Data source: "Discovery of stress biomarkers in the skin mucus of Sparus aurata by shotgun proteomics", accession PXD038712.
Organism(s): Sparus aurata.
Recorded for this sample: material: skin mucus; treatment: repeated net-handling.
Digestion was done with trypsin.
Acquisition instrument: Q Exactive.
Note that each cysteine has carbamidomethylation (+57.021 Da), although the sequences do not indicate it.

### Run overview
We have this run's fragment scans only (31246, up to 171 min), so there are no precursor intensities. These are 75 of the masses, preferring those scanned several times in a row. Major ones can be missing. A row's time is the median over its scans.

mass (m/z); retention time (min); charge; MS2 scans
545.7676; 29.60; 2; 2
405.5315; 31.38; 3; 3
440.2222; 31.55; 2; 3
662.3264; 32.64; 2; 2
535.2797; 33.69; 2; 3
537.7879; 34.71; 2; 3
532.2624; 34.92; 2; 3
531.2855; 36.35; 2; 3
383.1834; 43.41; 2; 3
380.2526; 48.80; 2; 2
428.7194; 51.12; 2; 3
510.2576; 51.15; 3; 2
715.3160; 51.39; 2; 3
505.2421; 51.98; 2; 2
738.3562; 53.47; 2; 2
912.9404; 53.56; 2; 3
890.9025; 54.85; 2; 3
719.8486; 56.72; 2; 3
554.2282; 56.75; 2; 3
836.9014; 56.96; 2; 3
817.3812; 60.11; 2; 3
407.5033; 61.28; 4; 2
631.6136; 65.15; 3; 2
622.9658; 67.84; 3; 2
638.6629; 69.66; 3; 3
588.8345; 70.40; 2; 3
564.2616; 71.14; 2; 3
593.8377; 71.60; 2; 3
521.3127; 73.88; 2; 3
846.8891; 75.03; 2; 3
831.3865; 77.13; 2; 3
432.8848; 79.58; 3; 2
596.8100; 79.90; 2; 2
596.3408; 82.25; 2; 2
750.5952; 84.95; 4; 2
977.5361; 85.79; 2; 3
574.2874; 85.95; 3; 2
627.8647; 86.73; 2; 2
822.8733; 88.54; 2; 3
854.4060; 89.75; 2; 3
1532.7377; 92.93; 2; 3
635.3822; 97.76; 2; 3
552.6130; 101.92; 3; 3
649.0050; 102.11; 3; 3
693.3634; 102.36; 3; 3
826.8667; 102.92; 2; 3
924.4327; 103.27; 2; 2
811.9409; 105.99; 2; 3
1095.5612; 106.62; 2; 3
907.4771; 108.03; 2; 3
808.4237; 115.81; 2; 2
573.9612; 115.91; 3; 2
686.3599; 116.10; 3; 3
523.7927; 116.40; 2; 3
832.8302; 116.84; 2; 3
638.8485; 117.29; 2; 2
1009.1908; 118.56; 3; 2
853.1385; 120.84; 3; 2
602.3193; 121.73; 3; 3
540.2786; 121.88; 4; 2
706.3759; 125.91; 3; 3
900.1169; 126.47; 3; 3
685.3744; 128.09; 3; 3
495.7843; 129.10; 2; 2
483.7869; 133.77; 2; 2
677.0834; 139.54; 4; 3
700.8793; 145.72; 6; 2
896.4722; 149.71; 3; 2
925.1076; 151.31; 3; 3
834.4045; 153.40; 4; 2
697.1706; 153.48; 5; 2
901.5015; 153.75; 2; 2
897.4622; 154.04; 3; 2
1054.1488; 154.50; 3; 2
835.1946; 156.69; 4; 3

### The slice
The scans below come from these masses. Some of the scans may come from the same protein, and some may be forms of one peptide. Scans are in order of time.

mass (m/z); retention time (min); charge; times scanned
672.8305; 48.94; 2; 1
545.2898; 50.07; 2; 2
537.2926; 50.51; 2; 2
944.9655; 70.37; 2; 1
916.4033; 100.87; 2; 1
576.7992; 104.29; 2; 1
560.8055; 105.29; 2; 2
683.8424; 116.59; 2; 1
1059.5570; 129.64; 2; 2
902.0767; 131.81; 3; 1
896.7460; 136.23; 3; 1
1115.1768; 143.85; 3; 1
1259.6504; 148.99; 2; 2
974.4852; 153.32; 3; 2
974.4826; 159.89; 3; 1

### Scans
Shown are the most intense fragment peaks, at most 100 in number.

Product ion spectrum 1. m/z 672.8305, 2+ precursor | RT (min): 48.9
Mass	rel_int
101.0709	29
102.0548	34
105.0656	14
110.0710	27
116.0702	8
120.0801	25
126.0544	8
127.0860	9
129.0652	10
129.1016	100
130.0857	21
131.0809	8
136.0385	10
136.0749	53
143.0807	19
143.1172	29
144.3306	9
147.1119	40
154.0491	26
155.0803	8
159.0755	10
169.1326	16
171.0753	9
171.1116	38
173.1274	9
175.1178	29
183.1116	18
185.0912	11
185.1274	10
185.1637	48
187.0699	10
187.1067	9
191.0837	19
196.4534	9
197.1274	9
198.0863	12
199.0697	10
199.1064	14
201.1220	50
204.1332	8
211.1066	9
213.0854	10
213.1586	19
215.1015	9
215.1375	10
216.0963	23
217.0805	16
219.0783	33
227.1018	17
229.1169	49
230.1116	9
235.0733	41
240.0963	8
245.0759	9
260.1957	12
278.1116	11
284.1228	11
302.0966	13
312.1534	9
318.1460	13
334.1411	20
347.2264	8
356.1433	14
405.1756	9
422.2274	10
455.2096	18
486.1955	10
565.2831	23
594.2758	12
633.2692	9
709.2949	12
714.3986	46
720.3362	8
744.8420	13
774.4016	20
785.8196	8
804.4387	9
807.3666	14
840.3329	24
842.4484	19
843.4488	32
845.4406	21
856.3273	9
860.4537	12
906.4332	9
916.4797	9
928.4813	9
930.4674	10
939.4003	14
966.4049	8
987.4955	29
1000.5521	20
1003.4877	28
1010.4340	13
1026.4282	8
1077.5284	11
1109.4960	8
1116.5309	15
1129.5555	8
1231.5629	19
Best candidate: IDEGSEPEEVIK, confident
Protein: Scinderin like a (scinla, A0A671V0U3)
Assigned peaks: y1-H2O at 129.1016 | a2 at 201.1220 | b2 at 229.1169 | y6 at 714.3986 | y1 at 147.1119 | E immonium at 102.0548 | y7 at 843.4488 | y9 at 987.4955 | y1-NH3 at 130.0857 | y11 at 1231.5629 | y10 at 1116.5309 | y2 at 260.1957 | y8 at 930.4674 | y7^2 at 422.2274 | b2-H2O at 211.1066

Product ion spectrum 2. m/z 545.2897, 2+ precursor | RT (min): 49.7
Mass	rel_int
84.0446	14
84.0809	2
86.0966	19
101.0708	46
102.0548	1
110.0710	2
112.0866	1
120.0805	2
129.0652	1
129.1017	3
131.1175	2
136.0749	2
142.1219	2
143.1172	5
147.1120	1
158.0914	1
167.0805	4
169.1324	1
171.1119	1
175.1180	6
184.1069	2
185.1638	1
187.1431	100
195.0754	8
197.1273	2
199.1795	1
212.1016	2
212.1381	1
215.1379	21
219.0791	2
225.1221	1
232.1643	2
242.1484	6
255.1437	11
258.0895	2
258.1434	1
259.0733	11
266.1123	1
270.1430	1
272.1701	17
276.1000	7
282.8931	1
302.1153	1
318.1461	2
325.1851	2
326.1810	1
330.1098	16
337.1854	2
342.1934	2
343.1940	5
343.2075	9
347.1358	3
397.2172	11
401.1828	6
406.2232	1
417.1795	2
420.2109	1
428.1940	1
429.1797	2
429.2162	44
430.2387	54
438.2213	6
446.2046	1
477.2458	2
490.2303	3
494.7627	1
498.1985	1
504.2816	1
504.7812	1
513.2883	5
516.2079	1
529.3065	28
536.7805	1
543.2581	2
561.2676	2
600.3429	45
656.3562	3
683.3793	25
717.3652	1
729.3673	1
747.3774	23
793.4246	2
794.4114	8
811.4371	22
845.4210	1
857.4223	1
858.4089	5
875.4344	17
Best candidate: TLQM[+15.9949]AVSAPR, confident
Protein: Scinderin like a (scinla, A0A671V0U3)
Assigned peaks: a2 at 187.1431 | y4 at 430.2387 | Q immonium at 101.0708 | y6 at 600.3429 | y8-H2O^2 at 429.2162 | y5 at 529.3065 | y7-CH4SO at 683.3793 | y8-CH4SO at 811.4371 | b2 at 215.1379 | L/I immonium at 86.0966 | y8 at 875.4344 | y2 at 272.1701 | Q-NH3 immonium at 84.0446 | y2-NH3 at 255.1437 | y3 at 343.2075 | QM[+15.9949] internal at 276.1000 | y1 at 175.1180 | y8^2 at 438.2213 | LQ internal at 242.1484 | b3 at 343.1940 | p-CH4SO^2 at 513.2883 | y8-NH3 at 858.4089 | AV-CO internal at 143.1172 | b4 at 490.2303 | QM[+15.9949]A internal at 347.1358 | b3-H2O at 325.1851 | b2-H2O at 197.1273 | M[+15.9949]A internal at 219.0791 | b5-H2O at 543.2581 | M[+15.9949]AV internal at 318.1461 | b5 at 561.2676 | AV internal at 171.1119 | y3-NH3 at 326.1810 | y8-CH4SO^2 at 406.2232 | y9^2 at 494.7627 | y1-NH3 at 158.0914 | AVS internal at 258.1434 | R-NH3 immonium at 112.0866 | QM[+15.9949]AV internal at 446.2046 | y8-H2O at 857.4223

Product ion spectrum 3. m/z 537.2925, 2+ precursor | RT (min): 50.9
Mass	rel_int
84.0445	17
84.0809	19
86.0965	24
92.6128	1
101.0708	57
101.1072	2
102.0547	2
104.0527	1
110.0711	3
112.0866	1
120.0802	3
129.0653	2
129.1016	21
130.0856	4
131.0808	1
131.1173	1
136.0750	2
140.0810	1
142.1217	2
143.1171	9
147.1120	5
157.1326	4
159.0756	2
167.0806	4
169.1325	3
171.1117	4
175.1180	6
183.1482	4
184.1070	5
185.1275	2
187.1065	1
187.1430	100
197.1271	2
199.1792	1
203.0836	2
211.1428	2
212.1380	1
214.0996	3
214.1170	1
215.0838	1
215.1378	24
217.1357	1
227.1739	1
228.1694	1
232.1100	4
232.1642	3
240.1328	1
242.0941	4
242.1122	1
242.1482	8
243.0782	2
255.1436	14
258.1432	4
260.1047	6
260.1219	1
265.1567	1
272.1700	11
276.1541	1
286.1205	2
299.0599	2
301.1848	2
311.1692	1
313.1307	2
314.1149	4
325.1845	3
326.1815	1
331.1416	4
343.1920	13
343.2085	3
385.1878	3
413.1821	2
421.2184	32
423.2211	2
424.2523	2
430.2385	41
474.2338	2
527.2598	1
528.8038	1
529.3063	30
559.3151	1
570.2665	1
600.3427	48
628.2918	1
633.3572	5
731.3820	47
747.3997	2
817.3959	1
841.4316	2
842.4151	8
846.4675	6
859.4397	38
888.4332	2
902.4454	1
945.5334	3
Compared with scan 2, this peptide measures about 15.99 Da lighter. Recurring here: that scan's b2, b3, y1, y2, y3, y4, y5 and y6. Shifted by that mass: that scan's b4 to 474.2338, y8 to 859.4397.
Best candidate: TLQMAVSAPR, confident
Protein: Scinderin like a (scinla, A0A671V0U3)
Assigned peaks: a2 at 187.1430 | Q immonium at 101.0708 | y6 at 600.3427 | y4 at 430.2385 | y8 at 859.4397 | y8-H2O^2 at 421.2184 | y5 at 529.3063 | b2 at 215.1378 | L/I immonium at 86.0965 | Q-NH3 immonium at 84.0445 | y2-NH3 at 255.1436 | b3 at 343.1920 | y2 at 272.1700 | AV-CO internal at 143.1171 | y8-NH3 at 842.4151 | LQ internal at 242.1482 | QM internal at 260.1047 | y1 at 175.1180 | AV internal at 171.1117 | QMA internal at 331.1416 | QM-CO internal at 232.1100 | AVS internal at 258.1432 | y3 at 343.2085 | b3-H2O at 325.1845 | y8-H2O at 841.4316 | b4 at 474.2338 | MA internal at 203.0836 | b2-H2O at 197.1271 | SA internal at 159.0756 | R-NH3 immonium at 112.0866 | AVS-H2O internal at 240.1328 | SA-CO internal at 131.0808 | y5^2 at 265.1567 | VS internal at 187.1065 | M immonium at 104.0527 | y3-NH3 at 326.1815 | b5-H2O at 527.2598

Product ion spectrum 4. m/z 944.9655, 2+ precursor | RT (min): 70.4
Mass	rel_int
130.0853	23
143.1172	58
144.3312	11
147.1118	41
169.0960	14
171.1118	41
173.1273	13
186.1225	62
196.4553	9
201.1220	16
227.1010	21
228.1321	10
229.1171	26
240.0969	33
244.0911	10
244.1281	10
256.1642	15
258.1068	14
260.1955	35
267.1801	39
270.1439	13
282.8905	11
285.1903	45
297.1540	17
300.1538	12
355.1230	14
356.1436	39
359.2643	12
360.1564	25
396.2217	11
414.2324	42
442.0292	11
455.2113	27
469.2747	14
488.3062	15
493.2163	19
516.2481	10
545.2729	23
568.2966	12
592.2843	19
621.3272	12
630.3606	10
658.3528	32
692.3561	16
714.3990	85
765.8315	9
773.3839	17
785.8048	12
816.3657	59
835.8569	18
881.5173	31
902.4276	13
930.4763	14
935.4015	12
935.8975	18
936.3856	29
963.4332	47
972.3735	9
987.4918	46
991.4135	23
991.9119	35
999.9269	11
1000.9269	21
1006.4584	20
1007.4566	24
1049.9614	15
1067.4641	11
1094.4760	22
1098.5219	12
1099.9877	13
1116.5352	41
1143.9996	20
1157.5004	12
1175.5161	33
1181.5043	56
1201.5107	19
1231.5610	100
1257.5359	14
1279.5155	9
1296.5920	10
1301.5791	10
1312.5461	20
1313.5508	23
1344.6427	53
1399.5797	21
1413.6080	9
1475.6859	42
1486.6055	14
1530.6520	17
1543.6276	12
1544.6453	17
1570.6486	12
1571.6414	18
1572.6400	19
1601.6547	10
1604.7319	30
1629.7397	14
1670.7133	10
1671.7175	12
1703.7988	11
Against scan 1, this peptide measures about 544.27 Da heavier. Shared peaks include scan 1's y1, y2, y6, y8, y9, y10 and y11. Moved by the same mass: scan 1's b2 to 773.3839 (b7 here).
Best candidate: GKVEMIDEGSEPEEVIK, confident
Protein: Scinderin like a (scinla, A0A671V0U3)
Assigned peaks: y11 at 1231.5610 | y6 at 714.3990 | b2 at 186.1225 | y12 at 1344.6427 | y9 at 987.4918 | b3 at 285.1903 | b4 at 414.2324 | y13 at 1475.6859 | y10 at 1116.5352 | y1 at 147.1118 | EPE internal at 356.1436 | b3-H2O at 267.1801 | y2 at 260.1955 | b11 at 1175.5161 | b6 at 658.3528 | y14 at 1604.7319 | PEEV internal at 455.2113 | VE internal at 229.1171 | VEM internal at 360.1564 | y1-NH3 at 130.0853 | b5 at 545.2729 | EP internal at 227.1010 | b7 at 773.3839 | b14 at 1530.6520 | VE-CO internal at 201.1220 | y4 at 488.3062 | y8 at 930.4763 | b2-NH3 at 169.0960 | b15 at 1629.7397 | b8 at 902.4276 | PEEVI internal at 568.2966 | b11-H2O at 1157.5004 | y10-H2O at 1098.5219 | y3 at 359.2643 | b4-H2O at 396.2217 | y15 at 1703.7988 | a6 at 630.3606 | b14^2 at 765.8315

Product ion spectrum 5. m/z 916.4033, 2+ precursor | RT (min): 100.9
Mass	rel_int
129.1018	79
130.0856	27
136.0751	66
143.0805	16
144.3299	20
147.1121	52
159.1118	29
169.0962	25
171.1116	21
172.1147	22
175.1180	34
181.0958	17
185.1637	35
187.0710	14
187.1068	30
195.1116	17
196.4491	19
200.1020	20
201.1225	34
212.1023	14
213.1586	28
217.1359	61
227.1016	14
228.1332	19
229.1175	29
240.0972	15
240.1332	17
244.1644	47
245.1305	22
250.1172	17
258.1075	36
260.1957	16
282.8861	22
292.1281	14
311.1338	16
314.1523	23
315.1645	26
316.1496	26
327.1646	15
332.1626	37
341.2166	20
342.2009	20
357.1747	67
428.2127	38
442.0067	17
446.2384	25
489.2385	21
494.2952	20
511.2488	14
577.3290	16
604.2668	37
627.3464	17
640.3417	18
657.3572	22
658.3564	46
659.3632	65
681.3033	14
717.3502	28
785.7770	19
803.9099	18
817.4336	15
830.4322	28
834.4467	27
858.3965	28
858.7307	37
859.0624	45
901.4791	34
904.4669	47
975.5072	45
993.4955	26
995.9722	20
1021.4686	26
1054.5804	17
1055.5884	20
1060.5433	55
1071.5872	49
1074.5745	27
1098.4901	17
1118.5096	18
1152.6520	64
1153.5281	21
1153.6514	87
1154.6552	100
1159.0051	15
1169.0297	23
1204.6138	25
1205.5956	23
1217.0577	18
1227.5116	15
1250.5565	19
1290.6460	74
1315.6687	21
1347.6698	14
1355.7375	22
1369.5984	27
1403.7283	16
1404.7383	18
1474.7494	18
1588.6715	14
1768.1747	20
Best candidate: MLSMSECYILDNGGNK, confident
Protein: Scinderin like a (scinla, A0A671V0U3)
Assigned peaks: y1-H2O at 129.1018 | Y immonium at 136.0751 | a2 at 217.1359 | y1 at 147.1121 | b3 at 332.1626 | y6 at 604.2668 | y7 at 717.3502 | y8 at 830.4322 | y1-NH3 at 130.0856 | y12 at 1369.5984 | y9 at 993.4955 | b3-H2O at 314.1523 | b2 at 245.1305 | y5 at 489.2385 | y10 at 1153.5281

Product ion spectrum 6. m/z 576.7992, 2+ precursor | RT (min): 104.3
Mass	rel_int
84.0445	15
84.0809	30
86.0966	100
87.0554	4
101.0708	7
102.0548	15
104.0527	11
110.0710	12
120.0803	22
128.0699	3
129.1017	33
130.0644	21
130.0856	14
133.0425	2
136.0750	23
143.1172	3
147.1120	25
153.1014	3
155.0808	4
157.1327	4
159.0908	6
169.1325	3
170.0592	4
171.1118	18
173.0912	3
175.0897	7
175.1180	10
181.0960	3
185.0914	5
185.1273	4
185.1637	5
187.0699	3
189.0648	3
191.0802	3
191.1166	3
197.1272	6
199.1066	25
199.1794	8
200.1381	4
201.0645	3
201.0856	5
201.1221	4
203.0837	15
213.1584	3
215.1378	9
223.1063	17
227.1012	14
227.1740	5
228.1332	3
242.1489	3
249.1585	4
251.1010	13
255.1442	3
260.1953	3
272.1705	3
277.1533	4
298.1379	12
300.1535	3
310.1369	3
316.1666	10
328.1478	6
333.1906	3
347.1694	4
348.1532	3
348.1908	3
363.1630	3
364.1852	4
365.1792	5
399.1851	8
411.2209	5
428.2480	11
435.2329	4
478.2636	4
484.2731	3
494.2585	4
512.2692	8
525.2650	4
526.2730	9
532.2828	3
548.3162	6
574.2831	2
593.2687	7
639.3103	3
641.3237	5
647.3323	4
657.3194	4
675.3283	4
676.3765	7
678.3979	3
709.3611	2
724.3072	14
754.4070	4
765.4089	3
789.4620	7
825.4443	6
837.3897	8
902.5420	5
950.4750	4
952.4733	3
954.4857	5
Best candidate: TPEALYLW[+31.9898]K, fairly confident
Protein: Scinderin like a (scinla, A0A671V0U3)
Assigned peaks: L/I immonium at 86.0966 | y1-H2O at 129.1017 | K-NH3 immonium at 84.0809 | b2 at 199.1066 | y1 at 147.1120 | Y immonium at 136.0750 | a2 at 171.1118 | E immonium at 102.0548 | E-H2O immonium at 84.0445 | y1-NH3 at 130.0856 | PEA internal at 298.1379 | y8^2 at 526.2730 | b4 at 399.1851 | b5 at 512.2692 | y6 at 825.4443 | b3 at 328.1478 | W immonium at 159.0908 | y2 at 365.1792 | y4 at 641.3237 | y7 at 954.4857 | PEAL internal at 411.2209 | y5 at 754.4070 | b6 at 675.3283 | y3 at 478.2636 | y2-H2O at 347.1694 | b5-H2O at 494.2585 | a6 at 647.3323 | b6-H2O at 657.3194 | y2-NH3 at 348.1532 | b2-H2O at 181.0960 | a3 at 300.1535 | b3-H2O at 310.1369 | ALY internal at 348.1908 | a5 at 484.2731 | PEALY internal at 574.2831

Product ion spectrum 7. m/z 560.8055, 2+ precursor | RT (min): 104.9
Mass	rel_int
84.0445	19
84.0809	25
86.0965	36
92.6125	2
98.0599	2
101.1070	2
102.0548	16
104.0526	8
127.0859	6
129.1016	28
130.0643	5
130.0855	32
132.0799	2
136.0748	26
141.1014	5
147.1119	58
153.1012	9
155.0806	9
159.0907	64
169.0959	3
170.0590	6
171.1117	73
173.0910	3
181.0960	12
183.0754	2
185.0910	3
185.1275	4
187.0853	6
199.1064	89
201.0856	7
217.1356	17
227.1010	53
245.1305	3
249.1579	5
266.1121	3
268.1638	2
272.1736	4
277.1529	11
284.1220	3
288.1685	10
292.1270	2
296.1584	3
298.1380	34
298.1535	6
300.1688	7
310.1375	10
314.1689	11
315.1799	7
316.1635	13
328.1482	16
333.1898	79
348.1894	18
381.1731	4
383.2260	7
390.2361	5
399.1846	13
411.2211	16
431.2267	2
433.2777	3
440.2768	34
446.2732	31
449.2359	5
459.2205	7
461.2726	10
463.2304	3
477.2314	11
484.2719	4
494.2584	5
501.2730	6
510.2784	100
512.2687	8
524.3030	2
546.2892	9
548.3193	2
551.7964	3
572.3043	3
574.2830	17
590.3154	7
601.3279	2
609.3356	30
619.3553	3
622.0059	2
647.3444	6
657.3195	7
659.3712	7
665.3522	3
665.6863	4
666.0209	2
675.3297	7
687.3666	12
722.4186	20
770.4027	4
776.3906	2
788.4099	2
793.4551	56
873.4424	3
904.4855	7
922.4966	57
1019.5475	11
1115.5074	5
Relative to scan 6, this peptide measures about 31.99 Da lighter. Shared peaks include scan 6's b2, b3, b4, b5, b6 and y1. Moved by the same mass: scan 6's y2 to 333.1898, y3 to 446.2732, y4 to 609.3356, y5 to 722.4186, y6 to 793.4551.
Best candidate: TPEALYLWK, confident
Protein: Scinderin like a (scinla, A0A671V0U3)
Assigned peaks: y8^2 at 510.2784 | b2 at 199.1064 | y2 at 333.1898 | a2 at 171.1117 | W immonium at 159.0907 | y1 at 147.1119 | y7 at 922.4966 | y6 at 793.4551 | PE internal at 227.1010 | L/I immonium at 86.0965 | PEA internal at 298.1380 | y1-NH3 at 130.0855 | y3 at 446.2732 | y4 at 609.3356 | y1-H2O at 129.1016 | Y immonium at 136.0748 | K-NH3 immonium at 84.0809 | y5 at 722.4186 | E-H2O immonium at 84.0445 | ALY internal at 348.1894 | PEALY internal at 574.2830 | b3 at 328.1482 | PEAL internal at 411.2211 | E immonium at 102.0548 | b4 at 399.1846 | y2-NH3 at 316.1635 | PEALYL internal at 687.3666 | b2-H2O at 181.0960 | LY internal at 277.1529 | y8 at 1019.5475 | EAL internal at 314.1689 | EALY internal at 477.2314 | b3-H2O at 310.1375 | ALYL internal at 461.2726 | b5 at 512.2687 | EA internal at 201.0856 | b6 at 675.3297 | y7-H2O at 904.4855 | LW internal at 300.1688 | b6-H2O at 657.3195 | y2-H2O at 315.1799 | y8-H2O^2 at 501.2730 | LY-CO internal at 249.1579 | b5-H2O at 494.2584 | LYL internal at 390.2361 | AL internal at 185.1275 | b4-H2O at 381.1731 | a5 at 484.2719 | LW-CO internal at 272.1736 | b7-H2O at 770.4027 | p-H2O^2 at 551.7964 | YLW internal at 463.2304 | EA-CO internal at 173.0910 | EAL-H2O internal at 296.1584 | EA-H2O internal at 183.0754 | K immonium at 101.1070 | b7 at 788.4099

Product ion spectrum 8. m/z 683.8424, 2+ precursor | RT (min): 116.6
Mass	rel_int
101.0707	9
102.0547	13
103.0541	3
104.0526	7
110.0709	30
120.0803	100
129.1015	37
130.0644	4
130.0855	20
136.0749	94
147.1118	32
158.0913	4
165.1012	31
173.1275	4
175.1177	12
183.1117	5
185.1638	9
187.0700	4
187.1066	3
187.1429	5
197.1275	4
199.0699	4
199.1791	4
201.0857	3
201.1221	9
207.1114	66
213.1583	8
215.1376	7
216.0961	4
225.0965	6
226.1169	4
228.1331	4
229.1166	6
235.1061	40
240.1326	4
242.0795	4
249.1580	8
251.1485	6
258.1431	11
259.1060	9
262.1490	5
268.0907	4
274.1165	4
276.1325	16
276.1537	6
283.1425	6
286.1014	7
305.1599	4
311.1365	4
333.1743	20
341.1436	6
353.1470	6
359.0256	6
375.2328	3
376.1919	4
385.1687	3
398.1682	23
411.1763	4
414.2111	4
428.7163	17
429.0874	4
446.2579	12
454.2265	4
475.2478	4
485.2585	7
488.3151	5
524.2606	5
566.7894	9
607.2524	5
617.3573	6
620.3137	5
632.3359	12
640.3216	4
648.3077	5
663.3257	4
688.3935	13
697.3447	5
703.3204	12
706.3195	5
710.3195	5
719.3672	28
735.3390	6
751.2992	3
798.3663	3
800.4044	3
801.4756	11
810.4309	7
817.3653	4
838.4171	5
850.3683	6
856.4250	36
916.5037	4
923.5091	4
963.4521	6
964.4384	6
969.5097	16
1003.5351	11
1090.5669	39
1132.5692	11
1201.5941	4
Best candidate: SFYLHSWLGEK, confident
Protein: Scinderin like a (scinla, A0A671V0U3)
Assigned peaks: F immonium at 120.0803 | Y immonium at 136.0749 | a2 at 207.1114 | b2 at 235.1061 | y1-H2O at 129.1015 | y7 at 856.4250 | y1 at 147.1118 | H immonium at 110.0709 | y6 at 719.3672 | b3 at 398.1682 | y3 at 333.1743 | y1-NH3 at 130.0855 | y7^2 at 428.7163 | y8 at 969.5097 | E immonium at 102.0547 | y5 at 632.3359 | y4 at 446.2579 | y9 at 1132.5692 | y2-H2O at 258.1431 | y9^2 at 566.7894 | y8^2 at 485.2585 | y2 at 276.1537 | FY-CO internal at 283.1425 | b6 at 735.3390 | LH internal at 251.1485 | HS internal at 225.0965 | y7-H2O at 838.4171 | LHSW internal at 524.2606 | a5 at 620.3137 | b5 at 648.3077 | SW internal at 274.1165 | FY internal at 311.1365 | HSW internal at 411.1763 | GE internal at 187.0700 | y10^2 at 640.3216 | YLH internal at 414.2111
Another precursor seems to contribute: FQSSDLAELISR (2+, m/z 683.35): y1 at 175.1177 | y2 at 262.1490 | b2 at 276.1325 | y3 at 375.2328 | y4 at 488.3151 | y5 at 617.3573 | y6 at 688.3935 | y7 at 801.4756 | y8 at 916.5037 | y9 at 1003.5351 | y10 at 1090.5669

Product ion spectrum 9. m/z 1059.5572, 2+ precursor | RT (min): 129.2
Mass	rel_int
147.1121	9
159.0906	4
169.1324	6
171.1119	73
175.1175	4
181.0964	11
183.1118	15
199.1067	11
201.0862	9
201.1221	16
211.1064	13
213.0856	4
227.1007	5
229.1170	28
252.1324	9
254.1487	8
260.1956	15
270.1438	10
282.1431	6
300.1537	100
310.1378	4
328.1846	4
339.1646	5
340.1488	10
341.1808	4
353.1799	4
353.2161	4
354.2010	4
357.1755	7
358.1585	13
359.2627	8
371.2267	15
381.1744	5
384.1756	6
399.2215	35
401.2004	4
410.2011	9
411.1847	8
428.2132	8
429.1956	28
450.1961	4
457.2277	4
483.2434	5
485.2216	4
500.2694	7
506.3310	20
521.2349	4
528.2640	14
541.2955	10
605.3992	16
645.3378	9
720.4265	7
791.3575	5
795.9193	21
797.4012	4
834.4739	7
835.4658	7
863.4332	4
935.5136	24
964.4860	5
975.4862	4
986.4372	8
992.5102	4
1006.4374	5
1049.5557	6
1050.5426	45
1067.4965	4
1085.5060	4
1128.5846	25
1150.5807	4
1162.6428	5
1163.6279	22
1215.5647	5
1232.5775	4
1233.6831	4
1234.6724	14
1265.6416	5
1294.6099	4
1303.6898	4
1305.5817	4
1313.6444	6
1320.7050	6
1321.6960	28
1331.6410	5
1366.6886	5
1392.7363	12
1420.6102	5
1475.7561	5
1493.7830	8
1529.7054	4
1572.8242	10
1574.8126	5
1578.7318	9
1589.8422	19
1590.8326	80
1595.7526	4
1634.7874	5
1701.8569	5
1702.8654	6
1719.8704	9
Best candidate: AVEVEPTASALN[+0.9840]TNDVFVLK, confident
Protein: Scinderin like a (scinla, A0A671V0U3)
Assigned peaks: b3 at 300.1537 | y15 at 1590.8326 | b2 at 171.1119 | y9 at 1050.5426 | b4 at 399.2215 | y12 at 1321.6960 | VE internal at 229.1170 | y8 at 935.5136 | y10 at 1163.6279 | y15^2 at 795.9193 | y4 at 506.3310 | VE-CO internal at 201.1221 | y5 at 605.3992 | a4 at 371.2267 | y2 at 260.1956 | b5 at 528.2640 | y11 at 1234.6724 | VE-H2O internal at 211.1064 | EVE internal at 358.1585 | y13 at 1392.7363 | PT-H2O internal at 181.0964 | PT internal at 199.1067 | y15-H2O at 1572.8242 | EVE-H2O internal at 340.1488 | PTASAL internal at 541.2955 | PTA internal at 270.1438 | y16 at 1719.8704 | y1 at 147.1121 | PTA-H2O internal at 252.1324 | y3 at 359.2627 | y14 at 1493.7830 | PTASA internal at 428.2132 | y7 at 834.4739 | a5 at 500.2694 | y6 at 720.4265 | PTAS internal at 357.1755 | y16-H2O M+1 at 1702.8654 | b3-H2O at 282.1431 | y14-H2O at 1475.7561 | EP internal at 227.1007 | y16-H2O at 1701.8569 | VEV internal at 328.1846 | VEVE internal at 457.2277 | ALN[+0.9840]T internal at 401.2004 | b8 at 797.4012 | y12-H2O at 1303.6898

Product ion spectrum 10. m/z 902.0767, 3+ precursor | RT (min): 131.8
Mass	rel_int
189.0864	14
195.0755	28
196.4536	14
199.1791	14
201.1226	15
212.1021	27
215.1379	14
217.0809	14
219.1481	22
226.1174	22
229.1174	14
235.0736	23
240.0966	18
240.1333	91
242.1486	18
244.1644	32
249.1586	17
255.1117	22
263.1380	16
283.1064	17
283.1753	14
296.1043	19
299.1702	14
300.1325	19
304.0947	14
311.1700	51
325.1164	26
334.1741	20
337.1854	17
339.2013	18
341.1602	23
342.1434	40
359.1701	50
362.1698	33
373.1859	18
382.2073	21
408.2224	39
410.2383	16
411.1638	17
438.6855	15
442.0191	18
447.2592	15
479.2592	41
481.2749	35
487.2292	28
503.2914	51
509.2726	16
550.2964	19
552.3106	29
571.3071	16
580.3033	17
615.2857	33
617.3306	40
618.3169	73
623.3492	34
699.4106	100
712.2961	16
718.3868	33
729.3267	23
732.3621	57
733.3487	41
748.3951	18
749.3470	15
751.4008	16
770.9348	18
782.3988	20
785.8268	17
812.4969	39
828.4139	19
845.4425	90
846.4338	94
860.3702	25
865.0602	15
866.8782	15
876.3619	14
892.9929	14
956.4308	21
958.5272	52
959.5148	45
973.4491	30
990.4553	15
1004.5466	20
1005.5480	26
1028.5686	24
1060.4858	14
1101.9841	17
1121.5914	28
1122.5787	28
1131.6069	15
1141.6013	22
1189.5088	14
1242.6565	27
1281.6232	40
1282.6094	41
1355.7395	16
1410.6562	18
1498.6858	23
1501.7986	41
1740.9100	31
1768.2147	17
Best candidate: NPFQQNMLSM[+15.9949]SECYILDNGGNKK, leaning; alternatively NPFQQNM[+15.9949]LSMSECYILDNGGNKK, doubtful
These differ only in where the modification sits.
Protein: Scinderin like a (scinla, A0A671V0U3)
Assigned peaks for the first candidate: y8 at 845.4425 | y7 at 732.3621 | y9 at 958.5272 | y5 at 503.2914 | b3 at 359.1701 | y11 at 1281.6232 | b3-NH3 at 342.1434 | y6 at 617.3306 | b5 at 615.2857 | b8 at 973.4491 | b2-NH3 at 195.0755 | b4 at 487.2292 | y10 at 1121.5914 | b2 at 212.1021 | b7 at 860.3702 | b6 at 729.3267 | b3-H2O at 341.1602 | b8-NH3 at 956.4308 | y8-NH3 at 828.4139 | PFQ internal at 373.1859 | y12 at 1410.6562 | b6-NH3 at 712.2961 | y13^2 at 749.3470 | b10-H2O at 1189.5088 | b9 at 1060.4858

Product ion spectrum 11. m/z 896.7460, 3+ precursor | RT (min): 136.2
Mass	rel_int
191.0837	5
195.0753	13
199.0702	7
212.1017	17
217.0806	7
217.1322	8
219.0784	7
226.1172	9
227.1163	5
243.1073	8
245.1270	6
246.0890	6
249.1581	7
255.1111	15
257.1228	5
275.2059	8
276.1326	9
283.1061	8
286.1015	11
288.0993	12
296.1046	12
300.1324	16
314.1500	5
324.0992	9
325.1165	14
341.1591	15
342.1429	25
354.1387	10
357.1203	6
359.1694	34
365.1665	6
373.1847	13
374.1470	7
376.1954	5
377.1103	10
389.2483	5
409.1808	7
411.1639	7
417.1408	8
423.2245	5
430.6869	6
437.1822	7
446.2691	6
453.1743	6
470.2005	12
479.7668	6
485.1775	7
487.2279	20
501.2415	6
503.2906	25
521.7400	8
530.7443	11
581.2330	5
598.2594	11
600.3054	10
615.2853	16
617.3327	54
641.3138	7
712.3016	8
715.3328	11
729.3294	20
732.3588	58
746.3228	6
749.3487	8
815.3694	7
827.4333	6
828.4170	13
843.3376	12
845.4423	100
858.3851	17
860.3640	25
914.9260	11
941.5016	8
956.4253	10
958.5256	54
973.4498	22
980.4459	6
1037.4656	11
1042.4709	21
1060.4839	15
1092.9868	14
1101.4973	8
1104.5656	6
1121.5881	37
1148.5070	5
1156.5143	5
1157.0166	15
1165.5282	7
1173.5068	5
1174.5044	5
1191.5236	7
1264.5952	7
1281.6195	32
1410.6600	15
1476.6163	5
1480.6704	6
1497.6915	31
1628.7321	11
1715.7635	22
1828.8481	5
Best candidate: NPFQQNMLSMSECYILDNGGNKK, fairly confident; alternatively PNFQQNMLSMSECYILDNGGNKK, doubtful
These differ by one swap of neighbours.
Protein: Scinderin like a (scinla, A0A671V0U3)
Assigned peaks for the first candidate: y8 at 845.4423 | y7 at 732.3588 | y9 at 958.5256 | y6 at 617.3327 | y10 at 1121.5881 | b3 at 359.1694 | y11 at 1281.6195 | y13 at 1497.6915 | b7 at 860.3640 | y5 at 503.2906 | b3-NH3 at 342.1429 | b8 at 973.4498 | y15 at 1715.7635 | b9-H2O at 1042.4709 | b6 at 729.3294 | b4 at 487.2279 | y15^2 at 858.3851 | b2 at 212.1017 | b5 at 615.2853 | b3-H2O at 341.1591 | y20-NH3^2 at 1157.0166 | y12 at 1410.6600 | b9 at 1060.4839 | y19-NH3^2 at 1092.9868 | PFQ internal at 373.1847 | y8-NH3 at 828.4170 | b2-NH3 at 195.0753 | b7-NH3 at 843.3376 | CY-CO internal at 296.1046 | b4-NH3 at 470.2005 | y14 at 1628.7321 | y7-NH3 at 715.3328 | b5-NH3 at 598.2594 | y18^2 at 1037.4656 | y16^2 at 914.9260 | b8-NH3 at 956.4253 | SEC internal at 377.1103 | y6-NH3 at 600.3054 | FQ internal at 276.1326 | CY internal at 324.0992 | b6-NH3 at 712.3016 | y13^2 at 749.3487 | PF-CO internal at 217.1322 | y19^2 at 1101.4973 | QN internal at 243.1073 | y9-NH3 at 941.5016 | y2 at 275.2059 | y11-NH3 at 1264.5952 | y11^2 at 641.3138 | SM internal at 219.0784 | y20^2 at 1165.5282 | QNM internal at 374.1470 | SE internal at 217.0806 | b10 at 1191.5236 | SE-H2O internal at 199.0702 | CYI internal at 437.1822 | PFQQNM internal at 746.3228 | y17^2 at 980.4459 | y9^2 at 479.7668 | y4 at 446.2691 | y8-H2O at 827.4333 | PFQQ internal at 501.2415 | NM internal at 246.0890 | PF internal at 245.1270 | y10-NH3 at 1104.5656 | y13-NH3 at 1480.6704 | y20-H2O^2 at 1156.5143 | y16 at 1828.8481 | SM-CO internal at 191.0837 | b10-NH3 at 1174.5044 | y3 at 389.2483 | y8^2 at 423.2245 | QQ internal at 257.1228 | b10-H2O at 1173.5068

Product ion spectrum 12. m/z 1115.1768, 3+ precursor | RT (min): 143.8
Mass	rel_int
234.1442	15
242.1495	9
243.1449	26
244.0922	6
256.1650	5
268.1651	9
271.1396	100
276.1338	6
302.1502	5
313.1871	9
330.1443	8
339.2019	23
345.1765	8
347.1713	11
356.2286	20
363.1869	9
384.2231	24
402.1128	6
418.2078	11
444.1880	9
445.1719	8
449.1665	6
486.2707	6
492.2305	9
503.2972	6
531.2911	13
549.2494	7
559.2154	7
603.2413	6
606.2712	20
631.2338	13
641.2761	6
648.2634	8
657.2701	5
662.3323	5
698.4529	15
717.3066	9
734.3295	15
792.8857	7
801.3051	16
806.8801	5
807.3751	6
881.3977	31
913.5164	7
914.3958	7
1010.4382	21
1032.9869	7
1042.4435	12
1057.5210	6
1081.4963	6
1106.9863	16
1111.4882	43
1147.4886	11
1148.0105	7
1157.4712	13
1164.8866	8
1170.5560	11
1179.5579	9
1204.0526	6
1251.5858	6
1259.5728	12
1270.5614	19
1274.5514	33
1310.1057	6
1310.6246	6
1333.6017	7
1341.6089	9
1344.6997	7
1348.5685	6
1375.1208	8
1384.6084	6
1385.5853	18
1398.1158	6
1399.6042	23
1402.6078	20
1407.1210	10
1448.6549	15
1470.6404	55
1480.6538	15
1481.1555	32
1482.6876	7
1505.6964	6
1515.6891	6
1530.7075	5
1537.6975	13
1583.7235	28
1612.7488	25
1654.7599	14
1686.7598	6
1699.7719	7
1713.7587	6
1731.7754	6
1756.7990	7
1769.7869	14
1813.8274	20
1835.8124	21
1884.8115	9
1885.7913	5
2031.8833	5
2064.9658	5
Best candidate: GAAAIFMM[+15.9949]QLDDHLGGSPIQYTEFQNEESK, fairly confident; alternatively GAAAIFM[+15.9949]MQLDDHLGGSPIQYTEFQNEESK, doubtful
These differ only in where the modification sits.
Protein: Scinderin like a (scinla, A0A671V0U3)
Assigned peaks for the first candidate: b4 at 271.1396 | y9 at 1111.4882 | y10 at 1274.5514 | y25^2 M+1 at 1481.1555 | y7 at 881.3977 | a4 at 243.1449 | y13 at 1612.7488 | b5 at 384.2231 | b13-H2O at 1399.6042 | PIQ internal at 339.2019 | y8 at 1010.4382 | y5 at 606.2712 | a5 at 356.2286 | y11 at 1402.6078 | y16 at 1813.8274 | y11-NH3 at 1385.5853 | y25-CH4SO^2 at 1448.6549 | y2 at 234.1442 | y6 at 734.3295 | y25^2 at 1480.6538 | b6 at 531.2911 | y22-NH3^2 at 1259.5728 | y24^2 at 1407.1210 | y4 at 492.2305 | y23^2 at 1341.6089 | y3 at 363.1869 | y6-NH3 at 717.3066 | QL internal at 242.1495 | y3-H2O at 345.1765 | y24-CH4SO^2 at 1375.1208 | y14 at 1699.7719 | y15 at 1756.7990 | a6 at 503.2972 | b17 at 1731.7754 | y13^2 M+1 at 807.3751 | y12 at 1515.6891 | y24-H2O^2 at 1398.1158 | b17-H2O at 1713.7587 | y11-H2O at 1384.6084 | NE internal at 244.0922 | FQ internal at 276.1338 | y21^2 at 1204.0526 | y13^2 at 806.8801 | AAI internal at 256.1650 | b7 at 662.3323 | b14 at 1530.7075

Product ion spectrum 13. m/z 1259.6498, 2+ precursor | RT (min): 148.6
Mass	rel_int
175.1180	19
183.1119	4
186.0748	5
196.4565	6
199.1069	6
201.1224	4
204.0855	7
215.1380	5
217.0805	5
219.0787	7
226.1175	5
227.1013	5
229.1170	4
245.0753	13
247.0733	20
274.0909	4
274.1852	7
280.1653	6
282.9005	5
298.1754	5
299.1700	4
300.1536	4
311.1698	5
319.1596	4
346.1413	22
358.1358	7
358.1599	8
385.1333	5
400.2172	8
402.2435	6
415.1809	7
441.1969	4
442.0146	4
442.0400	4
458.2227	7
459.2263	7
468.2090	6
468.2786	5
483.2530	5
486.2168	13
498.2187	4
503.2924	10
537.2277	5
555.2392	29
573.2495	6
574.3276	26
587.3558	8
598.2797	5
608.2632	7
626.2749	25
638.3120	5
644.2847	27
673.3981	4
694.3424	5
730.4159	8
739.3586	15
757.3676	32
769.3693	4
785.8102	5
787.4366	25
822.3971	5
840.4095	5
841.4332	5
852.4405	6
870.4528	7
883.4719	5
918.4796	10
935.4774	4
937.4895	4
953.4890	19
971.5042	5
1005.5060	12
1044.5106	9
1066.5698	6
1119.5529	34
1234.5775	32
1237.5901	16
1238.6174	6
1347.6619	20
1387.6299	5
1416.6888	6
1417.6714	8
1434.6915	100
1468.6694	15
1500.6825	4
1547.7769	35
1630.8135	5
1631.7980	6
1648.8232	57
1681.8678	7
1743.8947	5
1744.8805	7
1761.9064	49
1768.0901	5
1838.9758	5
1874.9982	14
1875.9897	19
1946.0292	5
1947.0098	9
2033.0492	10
Best candidate: DELGASAILTISLDNSMGGVATQVR, confident
Protein: Scinderin like a (scinla, A0A671V0U3)
Assigned peaks: y14 at 1434.6915 | y16 at 1648.8232 | y17 at 1761.9064 | y15 at 1547.7769 | y11 at 1119.5529 | y12 at 1234.5775 | b8 at 757.3676 | b6-H2O at 555.2392 | b7 at 644.2847 | y5 at 574.3276 | y8 at 787.4366 | b7-H2O at 626.2749 | y13 at 1347.6619 | y18 M+1 at 1875.9897 | b10-H2O at 953.4890 | y1 at 175.1180 | b8-H2O at 739.3586 | y18 at 1874.9982 | b2 at 245.0753 | b5 at 486.2168 | y10 at 1005.5060 | y20 at 2033.0492 | y9 at 918.4796 | y4 at 503.2924 | VATQ internal at 400.2172 | y14-NH3 at 1417.6714 | b3 at 358.1599 | y7 at 730.4159 | b9 at 870.4528 | b4 at 415.1809 | a5 at 458.2227 | y17-NH3 at 1744.8805 | y2 at 274.1852 | SM internal at 219.0787 | y3 at 402.2435 | b6 at 573.2495 | b11-H2O at 1066.5698 | y16-NH3 at 1631.7980 | y14-H2O at 1416.6888 | b5-H2O at 468.2090 | b9-H2O at 852.4405 | a2 at 217.0805 | y19 at 1946.0292 | y16-H2O at 1630.8135 | b10 at 971.5042 | LT internal at 215.1380 | y17-H2O at 1743.8947 | IS-H2O internal at 183.1119 | IS internal at 201.1224 | LD internal at 229.1170 | ELG internal at 300.1536 | y6 at 673.3981

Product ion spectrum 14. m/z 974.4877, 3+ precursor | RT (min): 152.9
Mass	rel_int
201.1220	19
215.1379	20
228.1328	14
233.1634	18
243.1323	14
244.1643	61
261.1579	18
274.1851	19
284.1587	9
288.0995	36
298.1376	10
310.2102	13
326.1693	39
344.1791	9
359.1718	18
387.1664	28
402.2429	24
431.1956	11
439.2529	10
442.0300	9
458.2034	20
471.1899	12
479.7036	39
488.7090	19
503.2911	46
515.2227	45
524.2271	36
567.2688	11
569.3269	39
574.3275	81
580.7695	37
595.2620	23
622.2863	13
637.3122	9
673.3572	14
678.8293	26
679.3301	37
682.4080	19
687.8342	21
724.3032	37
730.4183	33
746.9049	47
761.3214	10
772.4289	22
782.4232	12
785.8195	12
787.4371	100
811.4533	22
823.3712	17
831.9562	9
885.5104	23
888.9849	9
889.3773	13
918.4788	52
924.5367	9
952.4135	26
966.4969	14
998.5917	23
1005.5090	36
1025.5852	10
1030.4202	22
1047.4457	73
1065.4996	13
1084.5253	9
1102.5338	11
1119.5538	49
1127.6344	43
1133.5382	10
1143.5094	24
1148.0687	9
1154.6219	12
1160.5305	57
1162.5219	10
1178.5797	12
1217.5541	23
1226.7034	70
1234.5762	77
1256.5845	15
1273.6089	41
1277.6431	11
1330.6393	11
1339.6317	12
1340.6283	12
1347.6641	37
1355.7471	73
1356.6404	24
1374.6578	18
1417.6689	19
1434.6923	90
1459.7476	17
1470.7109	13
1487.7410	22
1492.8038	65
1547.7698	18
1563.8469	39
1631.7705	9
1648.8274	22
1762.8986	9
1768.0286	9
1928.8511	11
Compared with scan 13, this peptide measures about 403.16 Da heavier. The peaks in common include that scan's y9, y10, y11, y12, y13, y14, y15 and y16. Shifted by that mass: that scan's b3 to 761.3214 (b6 here), b5 to 889.3773 (b8 here), b7 to 1047.4457 (b10 here), b8 to 1160.5305 (b11 here), b9 to 1273.6089 (b12 here).
Best candidate: CSRDELGASAILTISLDNSMGGVATQVR, confident
Protein: Scinderin like a (scinla, A0A671V0U3)
Assigned peaks: y8 at 787.4371 | y14 at 1434.6923 | y5 at 574.3275 | y12 at 1234.5762 | b10 at 1047.4457 | b11 at 1160.5305 | y9 at 918.4788 | y11 at 1119.5538 | y4 at 503.2911 | b10-H2O^2 at 515.2227 | b12 at 1273.6089 | b9-H2O^2 at 479.7036 | b13-H2O^2 M+1 at 679.3301 | y13 at 1347.6641 | b11^2 at 580.7695 | b10^2 at 524.2271 | y10 at 1005.5090 | y7 at 730.4183 | b13-H2O^2 at 678.8293 | b11-NH3 at 1143.5094 | b13-H2O at 1356.6404 | y3 at 402.2429 | y12-NH3 at 1217.5541 | b14 at 1487.7410 | b10-NH3 at 1030.4202 | y16 at 1648.8274 | b13^2 at 687.8342 | LT internal at 215.1379 | y2 at 274.1851 | IS internal at 201.1220 | y14-NH3 at 1417.6689 | b9^2 at 488.7090 | b13 at 1374.6578 | y15 at 1547.7698 | a14 at 1459.7476 | b12-NH3 at 1256.5845 | EL internal at 243.1323 | QV internal at 228.1328 | b8 at 889.3773 | b14-NH3 at 1470.7109 | y13-NH3 at 1330.6393 | y11-NH3 at 1102.5338 | b6 at 761.3214 | b12^2 at 637.3122

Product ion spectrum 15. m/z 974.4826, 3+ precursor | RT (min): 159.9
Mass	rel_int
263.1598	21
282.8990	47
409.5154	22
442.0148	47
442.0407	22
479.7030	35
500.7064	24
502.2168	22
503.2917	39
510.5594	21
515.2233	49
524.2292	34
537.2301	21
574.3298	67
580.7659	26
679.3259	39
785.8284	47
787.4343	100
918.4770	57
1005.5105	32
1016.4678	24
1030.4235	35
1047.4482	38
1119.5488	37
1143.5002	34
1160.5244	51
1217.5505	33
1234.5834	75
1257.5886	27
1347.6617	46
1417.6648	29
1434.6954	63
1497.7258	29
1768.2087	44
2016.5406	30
Same precursor as scan 14, but 7 min later. Recurring here: that scan's y5, y8, y9, y10, y11, y12, y13 and y14.
Best candidate: CSRDELGASAILTISLDNSMGGVATQVR, fairly confident
Protein: Scinderin like a (scinla, A0A671V0U3)
Assigned peaks: y8 at 787.4343 | y12 at 1234.5834 | y5 at 574.3298 | y14 at 1434.6954 | y9 at 918.4770 | b11 at 1160.5244 | b10-H2O^2 at 515.2233 | y13 at 1347.6617 | b13-NH3^2 at 679.3259 | y4 at 503.2917 | b10 at 1047.4482 | y11 at 1119.5488 | b10-NH3 at 1030.4235 | b9-H2O^2 at 479.7030 | b10^2 at 524.2292 | b11-NH3 at 1143.5002 | y12-NH3 at 1217.5505 | y10 at 1005.5105 | y14-NH3 at 1417.6648 | b11^2 at 580.7659

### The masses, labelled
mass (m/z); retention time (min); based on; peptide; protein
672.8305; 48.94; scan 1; IDEGSEPEEVIK; scinla
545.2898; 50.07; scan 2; TLQM[+15.9949]AVSAPR; scinla
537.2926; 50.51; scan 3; TLQMAVSAPR; scinla
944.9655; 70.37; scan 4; GKVEMIDEGSEPEEVIK; scinla
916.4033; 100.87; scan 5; MLSMSECYILDNGGNK; scinla
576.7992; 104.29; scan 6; TPEALYLW[+31.9898]K; scinla
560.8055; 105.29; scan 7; TPEALYLWK; scinla
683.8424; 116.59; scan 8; SFYLHSWLGEK; scinla
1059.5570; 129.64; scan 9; AVEVEPTASALN[+0.9840]TNDVFVLK; scinla
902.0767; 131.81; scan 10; NPFQQNMLSM[+15.9949]SECYILDNGGNKK (site uncertain); scinla
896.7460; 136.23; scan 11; NPFQQNMLSMSECYILDNGGNKK; scinla
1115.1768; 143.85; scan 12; GAAAIFMM[+15.9949]QLDDHLGGSPIQYTEFQNEESK (site uncertain); scinla
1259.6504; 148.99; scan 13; DELGASAILTISLDNSMGGVATQVR; scinla
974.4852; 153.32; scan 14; CSRDELGASAILTISLDNSMGGVATQVR; scinla
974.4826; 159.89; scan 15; CSRDELGASAILTISLDNSMGGVATQVR; scinla

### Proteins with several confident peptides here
- Scans 1, 2, 3, 4, 5, 6, 7, 8, 9, 10, 11, 12, 13, 14 and 15: 11 peptides of Scinderin like a (scinla, A0A671V0U3). These scans cover residues 52-62, 69-98, 199-215, 248-270, 426-453, 506-534 and 584-593 of its 716 residues.